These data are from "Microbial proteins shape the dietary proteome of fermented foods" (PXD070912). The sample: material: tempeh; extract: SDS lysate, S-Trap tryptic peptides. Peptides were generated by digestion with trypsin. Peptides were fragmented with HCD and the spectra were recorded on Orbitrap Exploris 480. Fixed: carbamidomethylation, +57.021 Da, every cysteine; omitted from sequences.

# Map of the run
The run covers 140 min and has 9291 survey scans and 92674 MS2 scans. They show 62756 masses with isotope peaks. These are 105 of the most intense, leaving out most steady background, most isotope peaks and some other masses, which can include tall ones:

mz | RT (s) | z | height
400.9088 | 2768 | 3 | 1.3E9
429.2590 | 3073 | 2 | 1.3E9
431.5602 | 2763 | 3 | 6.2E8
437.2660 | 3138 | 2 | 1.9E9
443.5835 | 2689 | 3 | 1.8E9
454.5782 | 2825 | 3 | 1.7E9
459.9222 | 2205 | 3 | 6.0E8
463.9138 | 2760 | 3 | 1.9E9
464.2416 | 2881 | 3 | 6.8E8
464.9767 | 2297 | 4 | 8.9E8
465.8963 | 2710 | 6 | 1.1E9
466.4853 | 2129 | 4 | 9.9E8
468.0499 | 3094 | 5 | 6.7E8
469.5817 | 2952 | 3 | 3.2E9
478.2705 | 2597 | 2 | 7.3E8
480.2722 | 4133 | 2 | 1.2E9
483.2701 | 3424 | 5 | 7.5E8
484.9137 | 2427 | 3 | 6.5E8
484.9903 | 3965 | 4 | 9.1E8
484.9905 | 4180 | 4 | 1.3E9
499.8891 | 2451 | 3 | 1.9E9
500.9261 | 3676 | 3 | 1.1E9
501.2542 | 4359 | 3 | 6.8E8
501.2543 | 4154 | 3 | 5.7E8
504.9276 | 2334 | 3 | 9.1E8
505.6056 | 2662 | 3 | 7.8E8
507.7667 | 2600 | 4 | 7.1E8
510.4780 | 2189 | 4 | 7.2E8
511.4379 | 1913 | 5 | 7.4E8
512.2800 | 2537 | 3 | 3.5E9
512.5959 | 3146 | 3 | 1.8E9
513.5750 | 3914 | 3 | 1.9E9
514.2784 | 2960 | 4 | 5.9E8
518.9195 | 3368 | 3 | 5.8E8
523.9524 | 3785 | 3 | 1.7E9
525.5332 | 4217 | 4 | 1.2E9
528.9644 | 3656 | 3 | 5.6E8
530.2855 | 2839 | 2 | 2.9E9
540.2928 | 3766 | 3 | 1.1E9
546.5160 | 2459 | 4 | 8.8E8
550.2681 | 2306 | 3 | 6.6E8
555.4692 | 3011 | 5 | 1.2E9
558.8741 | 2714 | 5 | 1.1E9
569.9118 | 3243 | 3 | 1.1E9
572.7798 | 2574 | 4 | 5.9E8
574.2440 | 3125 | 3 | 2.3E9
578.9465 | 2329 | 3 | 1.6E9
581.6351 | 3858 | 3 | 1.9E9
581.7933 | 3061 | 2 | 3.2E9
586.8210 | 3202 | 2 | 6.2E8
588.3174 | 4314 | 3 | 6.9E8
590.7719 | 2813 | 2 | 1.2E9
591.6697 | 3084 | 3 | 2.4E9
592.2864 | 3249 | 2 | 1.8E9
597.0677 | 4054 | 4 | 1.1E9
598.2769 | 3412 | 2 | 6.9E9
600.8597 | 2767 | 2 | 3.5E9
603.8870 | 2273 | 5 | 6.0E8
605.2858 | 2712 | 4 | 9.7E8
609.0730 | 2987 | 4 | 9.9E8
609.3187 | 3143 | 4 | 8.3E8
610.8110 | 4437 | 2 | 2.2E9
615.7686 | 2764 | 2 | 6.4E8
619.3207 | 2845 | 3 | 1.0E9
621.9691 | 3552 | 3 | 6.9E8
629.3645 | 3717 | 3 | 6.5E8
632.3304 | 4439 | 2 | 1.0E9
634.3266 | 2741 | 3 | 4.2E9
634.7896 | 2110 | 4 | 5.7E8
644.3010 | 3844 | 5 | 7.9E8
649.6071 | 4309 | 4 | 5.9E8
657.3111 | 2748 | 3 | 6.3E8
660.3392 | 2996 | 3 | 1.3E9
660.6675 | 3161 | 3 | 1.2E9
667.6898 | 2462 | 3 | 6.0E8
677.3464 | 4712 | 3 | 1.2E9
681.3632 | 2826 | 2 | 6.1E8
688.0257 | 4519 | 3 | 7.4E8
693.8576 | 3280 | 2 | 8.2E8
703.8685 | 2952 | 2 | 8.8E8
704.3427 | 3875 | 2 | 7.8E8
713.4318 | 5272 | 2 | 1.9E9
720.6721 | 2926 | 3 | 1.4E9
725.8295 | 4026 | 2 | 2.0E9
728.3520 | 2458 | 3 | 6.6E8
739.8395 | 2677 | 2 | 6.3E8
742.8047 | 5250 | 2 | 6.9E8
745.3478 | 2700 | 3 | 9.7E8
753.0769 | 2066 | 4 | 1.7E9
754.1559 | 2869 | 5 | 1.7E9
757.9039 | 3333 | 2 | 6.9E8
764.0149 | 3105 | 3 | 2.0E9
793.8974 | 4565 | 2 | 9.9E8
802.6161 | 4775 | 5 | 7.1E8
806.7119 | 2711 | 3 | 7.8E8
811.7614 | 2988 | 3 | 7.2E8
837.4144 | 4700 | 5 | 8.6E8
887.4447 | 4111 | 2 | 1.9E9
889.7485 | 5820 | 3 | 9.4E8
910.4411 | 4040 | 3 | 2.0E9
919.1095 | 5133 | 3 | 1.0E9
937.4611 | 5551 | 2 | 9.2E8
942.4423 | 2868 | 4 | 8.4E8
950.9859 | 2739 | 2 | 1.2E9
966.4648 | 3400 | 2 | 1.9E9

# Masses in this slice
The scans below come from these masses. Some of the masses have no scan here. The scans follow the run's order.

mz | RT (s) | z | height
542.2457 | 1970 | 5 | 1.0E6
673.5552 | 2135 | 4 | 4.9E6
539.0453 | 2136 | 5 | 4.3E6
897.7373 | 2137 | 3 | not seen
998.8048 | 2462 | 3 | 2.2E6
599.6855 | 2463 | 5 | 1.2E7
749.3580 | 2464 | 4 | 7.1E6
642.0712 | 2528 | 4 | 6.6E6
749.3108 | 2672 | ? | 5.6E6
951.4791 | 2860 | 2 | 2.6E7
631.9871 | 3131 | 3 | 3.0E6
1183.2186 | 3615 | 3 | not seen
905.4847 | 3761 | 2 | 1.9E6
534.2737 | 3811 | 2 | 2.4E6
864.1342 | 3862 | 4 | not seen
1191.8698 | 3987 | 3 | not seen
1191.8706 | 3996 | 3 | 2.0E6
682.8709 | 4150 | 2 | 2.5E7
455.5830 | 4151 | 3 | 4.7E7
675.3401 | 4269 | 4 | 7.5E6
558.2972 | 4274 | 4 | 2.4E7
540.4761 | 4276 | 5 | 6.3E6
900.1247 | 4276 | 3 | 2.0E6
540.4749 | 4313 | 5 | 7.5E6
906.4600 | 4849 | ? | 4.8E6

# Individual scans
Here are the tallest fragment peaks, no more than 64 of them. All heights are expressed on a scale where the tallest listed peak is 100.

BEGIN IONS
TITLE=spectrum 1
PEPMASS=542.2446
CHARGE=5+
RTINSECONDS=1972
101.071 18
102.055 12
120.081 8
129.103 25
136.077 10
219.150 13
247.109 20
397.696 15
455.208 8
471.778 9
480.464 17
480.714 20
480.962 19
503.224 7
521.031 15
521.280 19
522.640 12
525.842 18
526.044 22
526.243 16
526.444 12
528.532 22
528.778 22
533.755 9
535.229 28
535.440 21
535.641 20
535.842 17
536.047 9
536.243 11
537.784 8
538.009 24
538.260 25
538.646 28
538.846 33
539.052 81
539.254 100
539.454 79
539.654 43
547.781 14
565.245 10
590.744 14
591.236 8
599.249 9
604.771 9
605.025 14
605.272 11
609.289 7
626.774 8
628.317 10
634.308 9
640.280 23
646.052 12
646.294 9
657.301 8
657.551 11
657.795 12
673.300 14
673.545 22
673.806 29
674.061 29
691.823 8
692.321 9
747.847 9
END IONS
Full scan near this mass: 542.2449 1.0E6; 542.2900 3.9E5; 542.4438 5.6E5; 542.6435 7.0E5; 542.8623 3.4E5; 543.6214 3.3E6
Peak identities:
  397.696 y6 2+
  455.208 y7 2+
  535.229 y8 2+
  599.249 y9 2+
  691.823 b11 2+
  503.224 y8-CH4SO 2+
  590.744 y9-NH3 2+
  591.236 b5-H2O
  101.071 a1
  538.646 parent-H2O 5+
  102.055 immonium E
  136.077 immonium Y
  538.846 parent-H2O 5+ iso1
  539.052 parent-H2O 5+ iso2
  539.254 parent-H2O 5+ iso3
  692.321 b11 2+ iso1
Best hit: QYTESDKRTCLQQCDSM[Oxidation]KQER
Probability: 0.90

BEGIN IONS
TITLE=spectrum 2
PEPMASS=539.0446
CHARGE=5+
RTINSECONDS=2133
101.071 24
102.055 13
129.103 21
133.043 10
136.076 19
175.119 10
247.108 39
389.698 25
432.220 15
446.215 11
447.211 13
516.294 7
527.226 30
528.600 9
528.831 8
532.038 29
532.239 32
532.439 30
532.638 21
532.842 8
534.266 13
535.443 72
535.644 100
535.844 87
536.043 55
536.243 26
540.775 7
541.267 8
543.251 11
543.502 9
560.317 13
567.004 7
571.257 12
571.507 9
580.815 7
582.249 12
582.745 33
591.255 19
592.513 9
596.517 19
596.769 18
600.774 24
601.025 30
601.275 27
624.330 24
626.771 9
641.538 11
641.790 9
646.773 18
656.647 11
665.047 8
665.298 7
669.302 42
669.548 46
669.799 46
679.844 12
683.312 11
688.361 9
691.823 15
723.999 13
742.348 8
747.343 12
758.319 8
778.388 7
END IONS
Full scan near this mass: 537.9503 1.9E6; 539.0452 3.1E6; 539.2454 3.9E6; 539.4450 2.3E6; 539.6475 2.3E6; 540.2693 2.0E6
Against scan 1, the neutral mass is about 16.00 Da lighter. The peaks in common include that scan's b11 2+. Moved by the same mass, divided by the ion's charge: that scan's y6 2+ to 389.698, y7 2+ to 447.211, y8 2+ to 527.226, y9 2+ to 591.255.
Peak identities:
  175.119 y1
  432.220 y3
  560.317 y4
  778.388 y6
  389.698 y6 2+
  447.211 y7 2+
  527.226 y8 2+
  591.255 y9 2+
  656.647 y15 3+
  723.999 y17 3+
  691.823 b11 2+
  582.249 y9-H2O 2+
  582.745 y9-NH3 2+
  646.773 y10-NH3 2+
  626.771 b10-NH3 2+
  683.312 b11-NH3 2+
  747.343 b12-NH3 2+
  101.071 a1
  535.443 parent-H2O 5+
  535.644 parent-NH3 5+
  102.055 immonium E
  133.043 immonium C(cam)
  136.076 immonium Y
  535.844 parent-NH3 5+ iso1
  536.043 parent-NH3 5+ iso2
  536.243 parent-NH3 5+ iso3
Best hit: QYTESDKRTCLQQCDSMKQER
Probability: 0.99

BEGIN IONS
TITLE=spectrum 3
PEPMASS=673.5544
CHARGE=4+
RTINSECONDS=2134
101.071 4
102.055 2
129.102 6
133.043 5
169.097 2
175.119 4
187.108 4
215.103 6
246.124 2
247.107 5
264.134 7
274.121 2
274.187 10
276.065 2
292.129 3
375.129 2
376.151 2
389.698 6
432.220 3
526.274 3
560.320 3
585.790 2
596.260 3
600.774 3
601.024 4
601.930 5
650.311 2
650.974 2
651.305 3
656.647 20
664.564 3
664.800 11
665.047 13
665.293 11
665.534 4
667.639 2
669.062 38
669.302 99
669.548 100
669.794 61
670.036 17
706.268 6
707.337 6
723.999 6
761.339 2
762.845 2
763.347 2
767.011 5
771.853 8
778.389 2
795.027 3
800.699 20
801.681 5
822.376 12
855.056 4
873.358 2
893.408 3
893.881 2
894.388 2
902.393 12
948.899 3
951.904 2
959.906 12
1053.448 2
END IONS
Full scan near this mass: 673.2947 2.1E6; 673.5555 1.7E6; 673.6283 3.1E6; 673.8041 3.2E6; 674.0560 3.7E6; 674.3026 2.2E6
Same neutral mass as scan 2, in a different charge state and at about the same time. Recurring here: scan 2's y1, y3, y4, y6, y6 2+, y15 3+ and y17 3+.
Peak identities:
  175.119 y1
  432.220 y3
  560.320 y4
  778.389 y6
  389.698 y6 2+
  893.408 y7
  1053.448 y8
  656.647 y15 3+
  723.999 y17 3+
  767.011 y18 3+
  800.699 y19 3+
  600.774 y19 4+
  855.056 y20 3+
  292.129 b2
  274.121 b2-H2O
  376.151 b3-NH3
  706.268 b6-H2O
  948.899 b15-NH3 2+
  101.071 a1
  264.134 a2
  669.302 parent-NH3 4+
  102.055 immonium E
  133.043 immonium C(cam)
  601.024 y19 4+ iso1
  669.548 parent-NH3 4+ iso1
  669.794 parent-NH3 4+ iso2
Best hit: QYTESDKRTCLQQCDSMKQER
Probability: 0.99

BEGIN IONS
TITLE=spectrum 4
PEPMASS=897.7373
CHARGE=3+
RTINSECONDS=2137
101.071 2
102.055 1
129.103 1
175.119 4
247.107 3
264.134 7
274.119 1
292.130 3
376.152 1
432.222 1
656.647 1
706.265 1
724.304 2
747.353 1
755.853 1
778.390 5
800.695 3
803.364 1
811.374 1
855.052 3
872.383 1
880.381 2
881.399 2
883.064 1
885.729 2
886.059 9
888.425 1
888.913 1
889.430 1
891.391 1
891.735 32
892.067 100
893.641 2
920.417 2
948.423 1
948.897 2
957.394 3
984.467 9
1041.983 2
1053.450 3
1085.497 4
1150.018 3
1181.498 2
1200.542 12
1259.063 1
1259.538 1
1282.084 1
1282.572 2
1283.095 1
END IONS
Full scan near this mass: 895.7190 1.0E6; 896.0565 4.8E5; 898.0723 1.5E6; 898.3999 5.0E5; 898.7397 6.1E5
Same neutral mass as scan 3, in a different charge state and at about the same time. Recurring here: that scan's b2, y1, y3, y6, y8, y19 3+ and y20 3+.
Peak identities:
  175.119 y1
  432.222 y3
  778.390 y6
  1053.450 y8
  1181.498 y9
  920.417 y14 2+
  984.467 y15 2+
  1041.983 y16 2+
  1085.497 y17 2+
  1150.018 y18 2+
  1200.542 y19 2+
  800.695 y19 3+
  1282.084 y20 2+
  855.052 y20 3+
  292.130 b2
  755.853 b12 2+
  274.119 b2-H2O
  376.152 b3-NH3
  706.265 b6-H2O
  811.374 b13-NH3 2+
  891.391 b14-NH3 2+
  948.897 b15-NH3 2+
  101.071 a1
  264.134 a2
  891.735 parent-H2O 3+
  892.067 parent-NH3 3+
  102.055 immonium E
Best hit: QYTESDKRTCLQQCDSMKQER
Probability: 0.99

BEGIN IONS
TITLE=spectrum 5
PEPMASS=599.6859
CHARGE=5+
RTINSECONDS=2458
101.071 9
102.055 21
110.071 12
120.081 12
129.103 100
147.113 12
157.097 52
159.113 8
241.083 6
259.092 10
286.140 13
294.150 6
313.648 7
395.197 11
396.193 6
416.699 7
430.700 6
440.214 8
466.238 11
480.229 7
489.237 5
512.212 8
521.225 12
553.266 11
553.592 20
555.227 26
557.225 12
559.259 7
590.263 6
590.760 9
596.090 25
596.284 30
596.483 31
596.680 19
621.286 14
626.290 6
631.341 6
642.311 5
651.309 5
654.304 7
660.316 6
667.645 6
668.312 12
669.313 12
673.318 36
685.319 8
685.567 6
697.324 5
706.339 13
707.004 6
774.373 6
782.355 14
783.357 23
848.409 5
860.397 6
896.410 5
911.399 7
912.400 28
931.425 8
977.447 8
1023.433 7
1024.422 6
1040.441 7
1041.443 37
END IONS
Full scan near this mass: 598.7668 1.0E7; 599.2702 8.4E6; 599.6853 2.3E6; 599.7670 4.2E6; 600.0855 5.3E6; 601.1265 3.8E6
Peak identities:
  147.113 y1
  631.341 y5
  559.259 y13 3+
  931.425 y15 2+
  621.286 y15 3+
  654.304 y16 3+
  673.318 y17 3+
  706.339 y18 3+
  489.237 b8 2+
  660.316 b12 2+
  129.103 y1-H2O
  697.324 y11-NH3 2+
  626.290 b5-H2O
  313.648 b5-H2O 2+
  860.397 b7-H2O
  430.700 b7-H2O 2+
  480.229 b8-H2O 2+
  651.309 b12-H2O 2+
  102.055 a1
  596.284 parent-NH3 5+
  286.140 int. VAD
  101.071 immonium Q
  110.071 immonium H
  120.081 immonium F
  596.483 parent-NH3 5+ iso1
  596.680 parent-NH3 5+ iso2
Best hit: EKDRDFSVGVADQHQQEEHQLDQQK
Probability: 0.90

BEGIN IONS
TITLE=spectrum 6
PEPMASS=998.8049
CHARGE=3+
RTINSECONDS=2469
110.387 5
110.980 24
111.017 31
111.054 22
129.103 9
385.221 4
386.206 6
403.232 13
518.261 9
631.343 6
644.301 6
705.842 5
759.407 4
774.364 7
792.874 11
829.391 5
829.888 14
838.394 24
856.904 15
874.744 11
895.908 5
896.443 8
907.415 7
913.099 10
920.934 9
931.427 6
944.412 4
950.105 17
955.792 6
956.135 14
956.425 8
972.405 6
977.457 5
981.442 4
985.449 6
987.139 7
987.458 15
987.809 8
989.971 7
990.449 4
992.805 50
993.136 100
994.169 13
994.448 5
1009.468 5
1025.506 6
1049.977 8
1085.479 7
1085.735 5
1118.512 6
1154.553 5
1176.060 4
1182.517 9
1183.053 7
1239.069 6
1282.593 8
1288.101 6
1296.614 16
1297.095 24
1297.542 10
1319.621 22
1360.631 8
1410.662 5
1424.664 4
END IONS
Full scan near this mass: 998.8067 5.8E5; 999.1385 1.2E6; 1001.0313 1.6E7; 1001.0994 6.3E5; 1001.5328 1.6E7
Peak identities:
  403.232 y3
  518.261 y4
  631.343 y5
  759.407 y6
  896.443 y7
  1025.506 y8
  1154.553 y9
  1282.593 y10
  1410.662 y11
  705.842 y11 2+
  774.364 y12 2+
  838.394 y13 2+
  895.908 y14 2+
  931.427 y15 2+
  1009.468 y17 2+
  1176.060 y20 2+
  874.744 y22 3+
  913.099 y23 3+
  955.792 y24 3+
  644.301 b5
  977.457 b8
  1319.621 b12
  792.874 b14 2+
  856.904 b15 2+
  920.934 b16 2+
  985.449 b17 2+
  1049.977 b18 2+
  1118.512 b19 2+
  1182.517 b20 2+
  1239.069 b21 2+
  1296.614 b22 2+
  1360.631 b23 2+
  1424.664 b24 2+
  129.103 y1-H2O
  385.221 y3-H2O
  386.206 y3-NH3
  829.391 y13-H2O 2+
  829.888 y13-NH3 2+
  1288.101 b22-NH3 2+
  992.805 parent-H2O 3+
  993.136 parent-NH3 3+
Best hit: EKDRDFSVGVADQHQQEEHQLDQQK
Probability: 0.99

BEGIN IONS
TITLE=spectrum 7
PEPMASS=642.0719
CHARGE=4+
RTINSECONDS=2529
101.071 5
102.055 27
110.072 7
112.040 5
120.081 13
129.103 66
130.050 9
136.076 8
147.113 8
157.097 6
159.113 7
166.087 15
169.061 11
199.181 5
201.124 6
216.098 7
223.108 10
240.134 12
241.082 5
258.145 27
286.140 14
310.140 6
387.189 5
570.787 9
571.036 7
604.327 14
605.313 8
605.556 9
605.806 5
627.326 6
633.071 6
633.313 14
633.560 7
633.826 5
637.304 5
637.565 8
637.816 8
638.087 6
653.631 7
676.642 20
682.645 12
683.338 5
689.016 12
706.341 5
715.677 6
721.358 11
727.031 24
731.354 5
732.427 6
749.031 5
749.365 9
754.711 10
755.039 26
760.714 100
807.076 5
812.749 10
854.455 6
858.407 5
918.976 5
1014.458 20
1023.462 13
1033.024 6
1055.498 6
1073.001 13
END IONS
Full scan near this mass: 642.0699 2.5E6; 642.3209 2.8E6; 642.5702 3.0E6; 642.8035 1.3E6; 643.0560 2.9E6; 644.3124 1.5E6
Peak identities:
  147.113 y1
  604.327 y11 2+
  732.427 y13 2+
  854.455 y15 2+
  918.976 y16 2+
  1033.024 y18 2+
  689.016 y18 3+
  727.031 y19 3+
  760.714 y20 3+
  570.787 y20 4+
  812.749 y22 3+
  130.050 b1
  286.140 b3
  387.189 b4
  731.354 b20 3+
  129.103 y1-H2O
  169.061 b2-H2O
  102.055 a1
  258.145 a3
  637.565 parent-H2O 4+
  637.816 parent-NH3 4+
  157.097 int. GV
  201.124 int. VT
  216.098 int. TN
  101.071 immonium Q
  110.072 immonium H
  571.036 y20 4+ iso1
Best hit: [Acetyl]-SGVTNNNEEDKKPTEQGAHINLK
Probability: 0.90

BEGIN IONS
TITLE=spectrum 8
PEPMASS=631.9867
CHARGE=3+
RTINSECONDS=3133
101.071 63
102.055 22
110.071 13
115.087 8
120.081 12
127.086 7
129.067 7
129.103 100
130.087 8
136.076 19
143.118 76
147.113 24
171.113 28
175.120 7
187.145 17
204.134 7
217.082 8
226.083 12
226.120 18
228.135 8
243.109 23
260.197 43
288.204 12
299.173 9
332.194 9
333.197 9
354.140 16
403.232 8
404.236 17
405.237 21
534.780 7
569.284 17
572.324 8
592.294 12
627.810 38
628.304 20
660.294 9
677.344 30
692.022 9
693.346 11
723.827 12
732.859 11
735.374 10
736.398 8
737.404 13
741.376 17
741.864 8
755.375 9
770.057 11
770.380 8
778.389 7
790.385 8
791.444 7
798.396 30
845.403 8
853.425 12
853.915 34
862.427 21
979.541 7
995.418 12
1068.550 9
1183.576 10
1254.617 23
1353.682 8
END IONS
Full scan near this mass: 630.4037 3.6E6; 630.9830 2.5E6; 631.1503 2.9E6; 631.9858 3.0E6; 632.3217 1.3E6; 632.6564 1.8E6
Peak identities:
  147.113 y1
  260.197 y2
  791.444 y6
  1068.550 y8
  534.780 y8 2+
  1183.576 y9
  592.294 y9 2+
  1254.617 y10
  627.810 y10 2+
  1353.682 y11
  677.344 y11 2+
  741.376 y12 2+
  798.396 y13 2+
  862.427 y14 2+
  171.113 b2
  299.173 b3
  129.103 y1-H2O
  130.087 y1-NH3
  732.859 y12-NH3 2+
  853.425 y14-H2O 2+
  853.915 y14-NH3 2+
  143.118 a2
  228.135 int. VQ
  243.109 int. QN
  101.071 immonium Q
  136.076 immonium Y
Best hit: AVQNQVADNYYRPDLK
Probability: 0.99

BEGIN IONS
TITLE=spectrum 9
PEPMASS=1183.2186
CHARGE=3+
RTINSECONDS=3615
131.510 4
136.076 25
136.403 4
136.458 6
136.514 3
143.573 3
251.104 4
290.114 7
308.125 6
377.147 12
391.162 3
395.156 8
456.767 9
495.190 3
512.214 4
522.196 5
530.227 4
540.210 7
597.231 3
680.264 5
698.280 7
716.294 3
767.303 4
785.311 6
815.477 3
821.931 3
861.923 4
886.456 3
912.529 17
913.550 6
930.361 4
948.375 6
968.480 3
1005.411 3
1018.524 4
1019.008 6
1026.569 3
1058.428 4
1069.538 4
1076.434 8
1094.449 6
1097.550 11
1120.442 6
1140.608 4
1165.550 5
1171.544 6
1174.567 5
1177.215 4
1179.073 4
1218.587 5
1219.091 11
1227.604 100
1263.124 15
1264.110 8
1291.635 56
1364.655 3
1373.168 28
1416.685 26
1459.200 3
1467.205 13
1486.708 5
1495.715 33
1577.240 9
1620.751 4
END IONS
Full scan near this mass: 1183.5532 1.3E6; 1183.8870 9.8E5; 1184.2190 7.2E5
Peak identities:
  815.477 y7
  912.529 y8
  456.767 y8 2+
  1026.569 y9
  1140.608 y10
  821.931 y15 2+
  886.456 y16 2+
  1018.524 y18 2+
  1097.550 y20 2+
  1179.073 y21 2+
  1227.604 y22 2+
  1263.124 y23 2+
  1291.635 y24 2+
  1373.168 y25 2+
  1416.685 y26 2+
  1467.205 y27 2+
  1495.715 y28 2+
  1577.240 y29 2+
  1620.751 y30 2+
  308.125 b3
  395.156 b4
  716.294 b7
  1094.449 b11
  1218.587 y22-H2O 2+
  1219.091 y22-NH3 2+
  1364.655 y25-NH3 2+
  1486.708 y28-H2O 2+
  290.114 b3-H2O
  377.147 b4-H2O
  540.210 b5-H2O
  597.231 b6-H2O
  698.280 b7-H2O
  785.311 b8-H2O
  948.375 b9-H2O
  1005.411 b10-H2O
  1076.434 b11-H2O
  1177.215 parent-H2O 3+
  251.104 int. SY
  136.076 immonium Y
Best hit: GSYSYGTSYGAPYGTTYETNSSINNPPSRQTVK
Probability: 0.99

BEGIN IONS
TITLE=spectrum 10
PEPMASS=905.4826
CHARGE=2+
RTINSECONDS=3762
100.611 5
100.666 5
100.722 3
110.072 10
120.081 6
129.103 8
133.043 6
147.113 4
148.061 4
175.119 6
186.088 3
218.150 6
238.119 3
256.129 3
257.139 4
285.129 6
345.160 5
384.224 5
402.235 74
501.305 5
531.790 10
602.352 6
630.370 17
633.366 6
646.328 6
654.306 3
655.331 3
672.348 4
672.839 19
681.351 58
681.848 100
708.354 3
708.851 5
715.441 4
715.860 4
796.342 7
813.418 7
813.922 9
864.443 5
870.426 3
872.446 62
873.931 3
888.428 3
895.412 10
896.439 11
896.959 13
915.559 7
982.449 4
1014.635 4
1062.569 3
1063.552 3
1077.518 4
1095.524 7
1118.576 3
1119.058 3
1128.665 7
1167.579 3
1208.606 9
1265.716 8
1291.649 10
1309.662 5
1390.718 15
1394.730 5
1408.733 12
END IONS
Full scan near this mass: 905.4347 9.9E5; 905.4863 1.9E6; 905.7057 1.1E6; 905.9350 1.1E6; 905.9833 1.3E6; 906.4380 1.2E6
Peak identities:
  147.113 y1
  218.150 y2
  402.235 y4
  501.305 y5
  602.352 y6
  715.441 y7
  915.559 y9
  1014.635 y10
  1128.665 y11
  1265.716 y12
  633.366 y12 2+
  813.418 y15 2+
  345.160 b3
  796.342 b7
  895.412 b8
  982.449 b9
  1095.524 b10
  1208.606 b11
  1309.662 b12
  655.331 b12 2+
  1408.733 b13
  129.103 y1-H2O
  384.224 y4-H2O
  1077.518 b10-H2O
  1291.649 b12-H2O
  646.328 b12-H2O 2+
  1390.718 b13-H2O
  896.959 parent-NH3 2+
  238.119 int. PSA-H2O
  256.129 int. PSA
  110.072 immonium H
  133.043 immonium C(cam)
  813.922 y15 2+ iso1
Best hit: ALCAEHNVSLLTVPSAK
Probability: 0.99

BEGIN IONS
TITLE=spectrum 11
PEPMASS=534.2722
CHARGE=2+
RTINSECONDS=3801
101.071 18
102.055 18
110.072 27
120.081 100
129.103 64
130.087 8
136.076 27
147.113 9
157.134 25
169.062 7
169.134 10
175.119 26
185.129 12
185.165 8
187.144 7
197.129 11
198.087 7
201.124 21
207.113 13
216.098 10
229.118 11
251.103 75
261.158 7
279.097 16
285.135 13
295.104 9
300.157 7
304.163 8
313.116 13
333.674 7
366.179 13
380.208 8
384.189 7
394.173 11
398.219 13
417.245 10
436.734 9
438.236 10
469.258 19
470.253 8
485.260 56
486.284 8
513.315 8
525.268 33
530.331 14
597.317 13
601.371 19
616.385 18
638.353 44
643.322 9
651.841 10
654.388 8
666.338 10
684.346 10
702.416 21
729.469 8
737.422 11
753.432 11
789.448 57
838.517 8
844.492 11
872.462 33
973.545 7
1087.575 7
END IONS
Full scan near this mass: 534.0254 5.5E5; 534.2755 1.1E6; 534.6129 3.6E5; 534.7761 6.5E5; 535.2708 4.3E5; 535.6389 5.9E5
Peak identities:
  147.113 y1
  438.236 y4
  525.268 y5
  638.353 y6
  737.422 y7
  129.103 y1-H2O
  130.087 y1-NH3
  169.062 b2-H2O
  313.116 b4-H2O
  102.055 a1
  216.098 a3
  120.081 immonium F
Best hit: EGGSVLSGFSK
Probability: 0.95
Further peaks fit a co-eluting peptide: DYSTAILER [z=2] - y1 175.119, b2 279.097, y2 304.163, y3 417.245, y4 530.331, y5 601.371, y6 702.416, y7 789.448

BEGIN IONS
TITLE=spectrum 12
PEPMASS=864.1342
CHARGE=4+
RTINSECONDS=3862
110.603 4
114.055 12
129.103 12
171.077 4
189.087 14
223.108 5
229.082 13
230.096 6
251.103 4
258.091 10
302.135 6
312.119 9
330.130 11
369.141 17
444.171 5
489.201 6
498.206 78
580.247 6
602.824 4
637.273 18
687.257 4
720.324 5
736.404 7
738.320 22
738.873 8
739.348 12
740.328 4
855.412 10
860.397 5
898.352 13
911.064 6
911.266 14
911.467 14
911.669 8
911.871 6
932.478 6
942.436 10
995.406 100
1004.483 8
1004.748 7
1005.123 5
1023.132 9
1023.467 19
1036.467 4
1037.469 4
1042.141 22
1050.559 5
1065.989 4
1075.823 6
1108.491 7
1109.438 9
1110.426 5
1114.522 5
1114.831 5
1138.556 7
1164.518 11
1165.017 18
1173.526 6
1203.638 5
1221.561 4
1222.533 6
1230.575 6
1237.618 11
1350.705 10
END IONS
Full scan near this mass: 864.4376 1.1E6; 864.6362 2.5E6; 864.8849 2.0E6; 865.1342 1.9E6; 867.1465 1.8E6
Peak identities:
  580.247 y5
  637.273 y6
  738.320 y7
  898.352 y8
  995.406 y9
  498.206 y9 2+
  1108.491 y10
  1023.132 y28 3+
  1042.141 y29 3+
  1075.823 y30 3+
  114.055 b1
  229.082 b2
  330.130 b3
  444.171 b5
  687.257 b8
  942.436 b10
  1138.556 b12
  1237.618 b13
  1350.705 b14
  1173.526 b22 2+
  489.201 y9-H2O 2+
  312.119 b3-H2O
  369.141 b4-H2O
  1164.518 b22-H2O 2+
  1165.017 b22-NH3 2+
  1221.561 b23-NH3 2+
  302.135 a3
  171.077 int. ST-H2O
  189.087 int. ST
  230.096 int. PC-CO
  258.091 int. PC
  1023.467 y28 3+ iso1
Best hit: [Acetyl]-ADTGGGDAVRPVVICDNKCGCTLPCTGGSTCR
Probability: 0.99

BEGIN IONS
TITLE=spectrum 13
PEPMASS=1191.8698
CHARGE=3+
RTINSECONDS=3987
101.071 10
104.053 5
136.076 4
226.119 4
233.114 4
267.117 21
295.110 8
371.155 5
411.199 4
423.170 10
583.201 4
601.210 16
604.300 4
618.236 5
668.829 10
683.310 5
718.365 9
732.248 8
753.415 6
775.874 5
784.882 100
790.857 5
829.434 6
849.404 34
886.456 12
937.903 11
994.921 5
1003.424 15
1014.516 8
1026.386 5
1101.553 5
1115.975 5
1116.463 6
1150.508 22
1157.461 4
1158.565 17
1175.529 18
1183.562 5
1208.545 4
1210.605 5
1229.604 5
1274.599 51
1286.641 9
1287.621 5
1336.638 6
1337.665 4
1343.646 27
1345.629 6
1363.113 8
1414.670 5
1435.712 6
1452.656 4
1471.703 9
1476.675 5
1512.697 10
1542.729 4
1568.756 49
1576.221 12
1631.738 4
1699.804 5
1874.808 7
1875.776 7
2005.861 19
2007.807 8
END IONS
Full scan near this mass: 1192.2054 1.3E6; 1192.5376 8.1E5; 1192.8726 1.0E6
Peak identities:
  233.114 y2
  829.434 y7
  886.456 y8
  1014.516 y10
  1101.553 y11
  1158.565 y12
  1229.604 y13
  1286.641 y14
  1343.646 y15
  1414.670 y16
  1471.703 y17
  1568.756 y18
  784.882 y18 2+
  1699.804 y19
  1150.508 y25 2+
  1363.113 y30 2+
  1476.675 y32 2+
  1576.221 y35 2+
  295.110 b2
  423.170 b3
  849.404 b8
  1175.529 b12
  1274.599 b13
  1874.808 b19
  937.903 b19 2+
  2005.861 b20
  1003.424 b20 2+
  1115.975 b23 2+
  775.874 y18-H2O 2+
  1631.738 y36-NH3 2+
  1512.697 b16-NH3
  994.921 b20-NH3 2+
  267.117 a2
  226.119 int. PGA
  371.155 int. PTGD
  411.199 int. PGAGGA
  601.210 int. PTGDDD
  101.071 immonium Q
  104.053 immonium M
  136.076 immonium Y
Best hit: MYQGAAARPGGDVPTGDDDMPGAGGAGSGAGPKIEEVD
Probability: 0.99

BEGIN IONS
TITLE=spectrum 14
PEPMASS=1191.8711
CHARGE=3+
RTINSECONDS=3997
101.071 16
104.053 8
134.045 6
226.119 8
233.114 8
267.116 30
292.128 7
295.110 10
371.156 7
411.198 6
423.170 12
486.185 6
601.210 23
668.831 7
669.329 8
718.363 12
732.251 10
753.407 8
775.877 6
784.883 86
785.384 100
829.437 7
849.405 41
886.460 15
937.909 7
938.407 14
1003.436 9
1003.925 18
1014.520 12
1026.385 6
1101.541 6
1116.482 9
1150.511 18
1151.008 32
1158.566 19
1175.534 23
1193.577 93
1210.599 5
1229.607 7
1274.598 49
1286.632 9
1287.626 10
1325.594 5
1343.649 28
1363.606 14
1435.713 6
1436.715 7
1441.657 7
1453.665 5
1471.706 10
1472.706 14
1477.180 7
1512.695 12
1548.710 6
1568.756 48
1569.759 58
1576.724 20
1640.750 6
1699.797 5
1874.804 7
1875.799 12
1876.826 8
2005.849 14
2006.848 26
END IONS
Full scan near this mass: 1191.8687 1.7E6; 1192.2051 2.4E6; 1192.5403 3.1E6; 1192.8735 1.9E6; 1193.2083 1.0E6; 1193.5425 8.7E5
The same precursor as scan 13 and at about the same time. Shared peaks include scan 13's y13, y14, y15, y17, y18, y18 2+, y19 and y25 2+.
Peak identities:
  134.045 y1
  233.114 y2
  829.437 y7
  886.460 y8
  1014.520 y10
  1101.541 y11
  1158.566 y12
  1229.607 y13
  1286.632 y14
  1343.649 y15
  1471.706 y17
  1568.756 y18
  784.883 y18 2+
  1699.797 y19
  1150.511 y25 2+
  295.110 b2
  423.170 b3
  849.405 b8
  1175.534 b12
  1274.598 b13
  1472.706 b15
  1874.804 b19
  937.909 b19 2+
  2005.849 b20
  1003.436 b20 2+
  775.877 y18-H2O 2+
  1512.695 b16-NH3
  267.116 a2
  226.119 int. PGA
  292.128 int. YQ
  371.156 int. PTGD
  411.198 int. PGAGGA
  486.185 int. PTGDD
  601.210 int. PTGDDD
  101.071 immonium Q
  104.053 immonium M
  785.384 y18 2+ iso1
  938.407 b19 2+ iso1
  1151.008 y25 2+ iso1
  1287.626 y14 iso1
  1569.759 y18 iso1
  1875.799 b19 iso1
  2006.848 b20 iso1
Best hit: MYQGAAARPGGDVPTGDDDMPGAGGAGSGAGPKIEEVD
Probability: 0.99

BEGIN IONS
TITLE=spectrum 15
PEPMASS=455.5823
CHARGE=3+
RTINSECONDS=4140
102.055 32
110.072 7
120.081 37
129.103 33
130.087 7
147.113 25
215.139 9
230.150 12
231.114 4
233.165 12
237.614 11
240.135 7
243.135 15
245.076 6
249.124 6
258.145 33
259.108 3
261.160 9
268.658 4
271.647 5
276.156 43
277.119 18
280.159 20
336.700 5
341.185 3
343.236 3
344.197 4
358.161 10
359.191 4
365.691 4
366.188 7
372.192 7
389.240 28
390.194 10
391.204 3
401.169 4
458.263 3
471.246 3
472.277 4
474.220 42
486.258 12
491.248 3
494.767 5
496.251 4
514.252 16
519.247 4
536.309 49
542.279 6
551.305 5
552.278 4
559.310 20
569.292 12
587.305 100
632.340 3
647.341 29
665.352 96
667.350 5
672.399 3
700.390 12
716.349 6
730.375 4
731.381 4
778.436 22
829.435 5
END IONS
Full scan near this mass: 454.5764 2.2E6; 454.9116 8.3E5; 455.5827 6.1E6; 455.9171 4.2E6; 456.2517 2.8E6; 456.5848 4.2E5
Peak identities:
  147.113 y1
  276.156 y2
  389.240 y3
  536.309 y4
  268.658 y4 2+
  665.352 y5
  778.436 y6
  632.340 y10 2+
  230.150 b2
  359.191 b3
  474.220 b4
  237.614 b4 2+
  587.305 b5
  700.390 b6
  829.435 b7
  129.103 y1-H2O
  130.087 y1-NH3
  258.145 y2-H2O
  647.341 y5-H2O
  494.767 y8-H2O 2+
  341.185 b3-H2O
  569.292 b5-H2O
  559.310 a5
  215.139 int. IE-CO
  233.165 int. FI-CO
  243.135 int. IE
  245.076 int. ED
  249.124 int. EF-CO
  259.108 int. EF-H2O
  261.160 int. FI
  277.119 int. EF
  358.161 int. EDI
  471.246 int. EDII
  486.258 int. KEDI
  519.247 int. EFIE
  102.055 immonium E
  120.081 immonium F
Best hit: TKEDIIEFIEK
Probability: 0.99

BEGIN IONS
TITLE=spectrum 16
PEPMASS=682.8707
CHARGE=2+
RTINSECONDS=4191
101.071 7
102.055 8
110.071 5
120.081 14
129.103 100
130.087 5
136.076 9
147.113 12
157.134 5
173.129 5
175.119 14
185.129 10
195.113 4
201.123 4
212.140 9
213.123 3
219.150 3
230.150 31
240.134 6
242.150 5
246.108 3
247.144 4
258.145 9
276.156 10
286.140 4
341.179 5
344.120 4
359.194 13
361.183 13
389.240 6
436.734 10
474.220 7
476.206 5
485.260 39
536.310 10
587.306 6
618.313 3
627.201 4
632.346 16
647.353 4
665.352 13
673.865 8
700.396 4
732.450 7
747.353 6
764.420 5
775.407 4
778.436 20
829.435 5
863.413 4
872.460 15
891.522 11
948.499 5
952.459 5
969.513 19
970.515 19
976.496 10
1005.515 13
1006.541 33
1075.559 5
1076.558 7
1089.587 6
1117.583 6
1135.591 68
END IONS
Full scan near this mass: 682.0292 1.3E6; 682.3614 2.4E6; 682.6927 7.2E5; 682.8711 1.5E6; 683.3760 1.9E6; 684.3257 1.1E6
Same neutral mass as scan 15, in a different charge state. Shared peaks include scan 15's b7, y1, y2, y3, y4, y5, y6 and y10 2+.
Peak identities:
  147.113 y1
  276.156 y2
  389.240 y3
  536.310 y4
  665.352 y5
  778.436 y6
  891.522 y7
  1006.541 y8
  1135.591 y9
  632.346 y10 2+
  230.150 b2
  359.194 b3
  474.220 b4
  587.306 b5
  700.396 b6
  829.435 b7
  976.496 b8
  1089.587 b9
  129.103 y1-H2O
  130.087 y1-NH3
  258.145 y2-H2O
  1117.583 y9-H2O
  212.140 b2-H2O
  213.123 b2-NH3
  341.179 b3-H2O
  673.865 parent-H2O 2+
  102.055 immonium E
  120.081 immonium F
Best hit: TKEDIIEFIEK
Probability: 0.99

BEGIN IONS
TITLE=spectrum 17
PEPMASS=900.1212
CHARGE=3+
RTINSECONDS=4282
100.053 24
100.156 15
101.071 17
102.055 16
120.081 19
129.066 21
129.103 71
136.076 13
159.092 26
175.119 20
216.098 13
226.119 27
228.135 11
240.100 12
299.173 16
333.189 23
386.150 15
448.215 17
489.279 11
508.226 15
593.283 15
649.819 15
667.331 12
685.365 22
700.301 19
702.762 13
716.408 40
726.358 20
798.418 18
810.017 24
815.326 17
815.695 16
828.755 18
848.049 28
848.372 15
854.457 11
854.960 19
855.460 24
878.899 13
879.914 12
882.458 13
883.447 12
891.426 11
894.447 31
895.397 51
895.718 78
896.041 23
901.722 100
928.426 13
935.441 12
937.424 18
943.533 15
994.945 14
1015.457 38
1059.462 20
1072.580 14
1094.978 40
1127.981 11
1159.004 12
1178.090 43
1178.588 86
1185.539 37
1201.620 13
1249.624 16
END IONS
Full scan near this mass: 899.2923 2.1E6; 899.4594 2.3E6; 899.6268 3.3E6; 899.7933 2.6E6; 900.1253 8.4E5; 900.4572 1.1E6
Peak identities:
  175.119 y1
  489.279 y4
  716.408 y7
  943.533 y9
  1072.580 y10
  1201.620 y11
  1178.090 y21 2+
  216.098 b2
  1249.624 b11
  935.441 b16 2+
  667.331 b12-NH3 2+
  894.447 parent-NH3 3+
  102.055 immonium E
  120.081 immonium F
  1178.588 y21 2+ iso1
Best hit: TNKPHESNIVETFEENLGGIGEKR
Probability: 0.90

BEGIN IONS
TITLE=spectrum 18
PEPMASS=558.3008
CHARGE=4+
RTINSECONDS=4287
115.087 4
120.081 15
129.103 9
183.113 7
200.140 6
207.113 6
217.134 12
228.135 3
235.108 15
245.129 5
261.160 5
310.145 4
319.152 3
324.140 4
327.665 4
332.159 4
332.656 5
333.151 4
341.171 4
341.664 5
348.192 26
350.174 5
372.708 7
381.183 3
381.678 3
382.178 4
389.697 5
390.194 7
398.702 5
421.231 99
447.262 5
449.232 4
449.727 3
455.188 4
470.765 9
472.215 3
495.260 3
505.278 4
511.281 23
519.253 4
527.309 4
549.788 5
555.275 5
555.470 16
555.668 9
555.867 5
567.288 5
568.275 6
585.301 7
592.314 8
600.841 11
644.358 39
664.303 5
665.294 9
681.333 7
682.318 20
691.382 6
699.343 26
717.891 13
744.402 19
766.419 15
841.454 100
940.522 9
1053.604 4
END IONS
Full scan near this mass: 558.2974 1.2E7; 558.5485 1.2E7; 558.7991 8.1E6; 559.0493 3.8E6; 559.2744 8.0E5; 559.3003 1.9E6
Peak identities:
  519.253 y4
  744.402 y6
  372.708 y6 2+
  841.454 y7
  421.231 y7 2+
  940.522 y8
  470.765 y8 2+
  1053.604 y9
  527.309 y9 2+
  600.841 y10 2+
  644.358 y11 2+
  717.891 y12 2+
  766.419 y13 2+
  511.281 y13 3+
  228.135 b2
  567.288 b5-NH3
  681.333 b6-NH3
  341.171 b6-NH3 2+
  389.697 b7-NH3 2+
  200.140 a2
  207.113 int. FS-CO
  217.134 int. PF-CO
  235.108 int. FS
  245.129 int. PF
  261.160 int. FL
  332.159 int. PFS
  348.192 int. SFL
  382.178 int. FSF
  447.262 int. SFLV
  495.260 int. FSFL
  592.314 int. PFSFL
  691.382 int. PFSFLV
  120.081 immonium F
Best hit: QVKNNNPFSFLVPPKESQR with an M+1 precursor
Probability: 0.90

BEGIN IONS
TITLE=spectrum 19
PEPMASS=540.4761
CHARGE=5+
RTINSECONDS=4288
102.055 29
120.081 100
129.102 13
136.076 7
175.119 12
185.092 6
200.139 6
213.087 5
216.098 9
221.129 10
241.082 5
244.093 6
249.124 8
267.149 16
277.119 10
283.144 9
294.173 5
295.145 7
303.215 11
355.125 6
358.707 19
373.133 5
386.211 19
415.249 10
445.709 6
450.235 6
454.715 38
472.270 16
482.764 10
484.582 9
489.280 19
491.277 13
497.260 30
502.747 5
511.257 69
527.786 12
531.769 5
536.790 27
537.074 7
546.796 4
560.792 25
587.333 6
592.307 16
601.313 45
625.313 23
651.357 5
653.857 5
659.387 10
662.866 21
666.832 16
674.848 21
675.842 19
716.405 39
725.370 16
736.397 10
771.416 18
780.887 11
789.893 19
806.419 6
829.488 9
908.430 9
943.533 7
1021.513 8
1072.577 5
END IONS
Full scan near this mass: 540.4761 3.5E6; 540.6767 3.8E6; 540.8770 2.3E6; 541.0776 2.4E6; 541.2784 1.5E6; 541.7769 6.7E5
Same neutral mass as scan 17, at another charge and at about the same time. Shared peaks include scan 17's b2, y1, y4, y7, y9 and y10.
Peak identities:
  175.119 y1
  303.215 y2
  489.280 y4
  659.387 y6
  716.405 y7
  358.707 y7 2+
  829.488 y8
  415.249 y8 2+
  943.533 y9
  472.270 y9 2+
  1072.577 y10
  536.790 y10 2+
  601.313 y11 2+
  674.848 y12 2+
  450.235 y12 3+
  725.370 y13 2+
  789.893 y14 2+
  216.098 b2
  221.129 b4 2+
  908.430 b8
  454.715 b8 2+
  1021.513 b9
  511.257 b9 2+
  560.792 b10 2+
  625.313 b11 2+
  675.842 b12 2+
  527.786 y10-H2O 2+
  592.307 y11-H2O 2+
  780.887 y14-H2O 2+
  445.709 b8-H2O 2+
  502.747 b9-NH3 2+
  666.832 b12-H2O 2+
  537.074 parent-NH3 5+
  244.093 int. EN
  249.124 int. TF
  277.119 int. FE
  355.125 int. EEN-H2O
  373.133 int. EEN
  102.055 immonium E
  120.081 immonium F
Best hit: TNKPHESNIVETFEENLGGIGEKR
Probability: 0.99

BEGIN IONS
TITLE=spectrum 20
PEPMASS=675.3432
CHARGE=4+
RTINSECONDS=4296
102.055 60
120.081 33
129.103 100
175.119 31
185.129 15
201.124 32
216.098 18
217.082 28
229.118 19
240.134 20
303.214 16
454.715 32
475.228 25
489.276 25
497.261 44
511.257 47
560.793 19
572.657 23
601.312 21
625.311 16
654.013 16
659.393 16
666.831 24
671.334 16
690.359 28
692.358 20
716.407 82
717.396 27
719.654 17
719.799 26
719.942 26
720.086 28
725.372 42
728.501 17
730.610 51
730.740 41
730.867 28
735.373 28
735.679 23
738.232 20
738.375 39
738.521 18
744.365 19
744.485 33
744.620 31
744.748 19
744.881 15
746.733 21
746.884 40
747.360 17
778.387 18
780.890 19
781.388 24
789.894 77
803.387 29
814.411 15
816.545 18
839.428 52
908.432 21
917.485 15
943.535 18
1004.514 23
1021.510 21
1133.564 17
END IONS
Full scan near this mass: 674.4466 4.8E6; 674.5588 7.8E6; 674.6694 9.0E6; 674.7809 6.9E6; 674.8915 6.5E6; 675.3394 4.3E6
Same neutral mass as scan 19, in a different charge state and at about the same time. The peaks in common include scan 19's y1, y2, y4, y7, y9, y11 2+, y13 2+ and y14 2+.
Peak identities:
  175.119 y1
  303.214 y2
  489.276 y4
  716.407 y7
  943.535 y9
  601.312 y11 2+
  725.372 y13 2+
  789.894 y14 2+
  839.428 y15 2+
  216.098 b2
  908.432 b8
  454.715 b8 2+
  1021.510 b9
  511.257 b9 2+
  560.793 b10 2+
  625.311 b11 2+
  780.890 y14-H2O 2+
  666.831 b12-H2O 2+
  102.055 immonium E
  120.081 immonium F
  781.388 y14-H2O 2+ iso1
Best hit: TNKPHESNIVETFEENLGGIGEKR
Probability: 0.99

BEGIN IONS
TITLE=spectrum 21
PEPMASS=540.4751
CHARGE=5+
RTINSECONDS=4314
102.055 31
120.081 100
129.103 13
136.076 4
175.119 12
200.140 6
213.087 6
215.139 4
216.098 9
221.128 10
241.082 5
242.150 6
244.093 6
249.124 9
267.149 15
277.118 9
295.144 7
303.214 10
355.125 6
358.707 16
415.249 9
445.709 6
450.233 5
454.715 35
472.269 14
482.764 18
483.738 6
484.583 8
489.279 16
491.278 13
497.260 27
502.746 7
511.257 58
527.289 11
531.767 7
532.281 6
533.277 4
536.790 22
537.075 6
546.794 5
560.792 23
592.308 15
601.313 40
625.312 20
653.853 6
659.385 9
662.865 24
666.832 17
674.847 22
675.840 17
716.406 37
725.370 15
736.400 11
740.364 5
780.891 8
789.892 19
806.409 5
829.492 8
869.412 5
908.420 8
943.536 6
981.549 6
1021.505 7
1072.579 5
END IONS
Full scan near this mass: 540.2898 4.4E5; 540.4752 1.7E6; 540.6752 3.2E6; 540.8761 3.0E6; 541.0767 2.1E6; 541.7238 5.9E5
The same neutral mass as scan 17, at another charge. The peaks in common include scan 17's b2, y1, y4, y7, y9 and y10.
Peak identities:
  175.119 y1
  303.214 y2
  489.279 y4
  659.385 y6
  716.406 y7
  358.707 y7 2+
  829.492 y8
  415.249 y8 2+
  943.536 y9
  472.269 y9 2+
  1072.579 y10
  536.790 y10 2+
  601.313 y11 2+
  674.847 y12 2+
  450.233 y12 3+
  725.370 y13 2+
  789.892 y14 2+
  216.098 b2
  221.128 b4 2+
  908.420 b8
  454.715 b8 2+
  1021.505 b9
  511.257 b9 2+
  560.792 b10 2+
  625.312 b11 2+
  675.840 b12 2+
  592.308 y11-H2O 2+
  780.891 y14-H2O 2+
  445.709 b8-H2O 2+
  502.746 b9-NH3 2+
  666.832 b12-H2O 2+
  740.364 b13-H2O 2+
  869.412 b15-H2O 2+
  537.075 parent-NH3 5+
  244.093 int. EN
  249.124 int. TF
  277.118 int. FE
  102.055 immonium E
  120.081 immonium F
Best hit: TNKPHESNIVETFEENLGGIGEKR
Probability: 0.99

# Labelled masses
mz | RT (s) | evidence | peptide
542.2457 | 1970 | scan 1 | QYTESDKRTCLQQCDSM[Oxidation]KQER
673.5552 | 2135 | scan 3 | QYTESDKRTCLQQCDSMKQER
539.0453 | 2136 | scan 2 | QYTESDKRTCLQQCDSMKQER
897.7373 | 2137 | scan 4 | QYTESDKRTCLQQCDSMKQER
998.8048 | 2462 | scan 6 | EKDRDFSVGVADQHQQEEHQLDQQK
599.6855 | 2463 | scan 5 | EKDRDFSVGVADQHQQEEHQLDQQK
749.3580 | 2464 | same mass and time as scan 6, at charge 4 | EKDRDFSVGVADQHQQEEHQLDQQK
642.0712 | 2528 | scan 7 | [Acetyl]-SGVTNNNEEDKKPTEQGAHINLK
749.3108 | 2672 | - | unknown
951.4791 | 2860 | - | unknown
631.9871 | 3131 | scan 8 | AVQNQVADNYYRPDLK
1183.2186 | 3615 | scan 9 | GSYSYGTSYGAPYGTTYETNSSINNPPSRQTVK
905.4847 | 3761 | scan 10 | ALCAEHNVSLLTVPSAK
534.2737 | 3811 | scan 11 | EGGSVLSGFSK
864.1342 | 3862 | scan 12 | [Acetyl]-ADTGGGDAVRPVVICDNKCGCTLPCTGGSTCR
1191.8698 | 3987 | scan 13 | MYQGAAARPGGDVPTGDDDMPGAGGAGSGAGPKIEEVD
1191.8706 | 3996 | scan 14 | MYQGAAARPGGDVPTGDDDMPGAGGAGSGAGPKIEEVD
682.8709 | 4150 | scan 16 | TKEDIIEFIEK
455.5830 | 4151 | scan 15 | TKEDIIEFIEK
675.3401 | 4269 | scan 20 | TNKPHESNIVETFEENLGGIGEKR
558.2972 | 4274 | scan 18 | QVKNNNPFSFLVPPKESQR with an M+1 precursor
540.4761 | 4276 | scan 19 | TNKPHESNIVETFEENLGGIGEKR
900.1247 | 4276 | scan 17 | TNKPHESNIVETFEENLGGIGEKR
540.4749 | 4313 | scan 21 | TNKPHESNIVETFEENLGGIGEKR
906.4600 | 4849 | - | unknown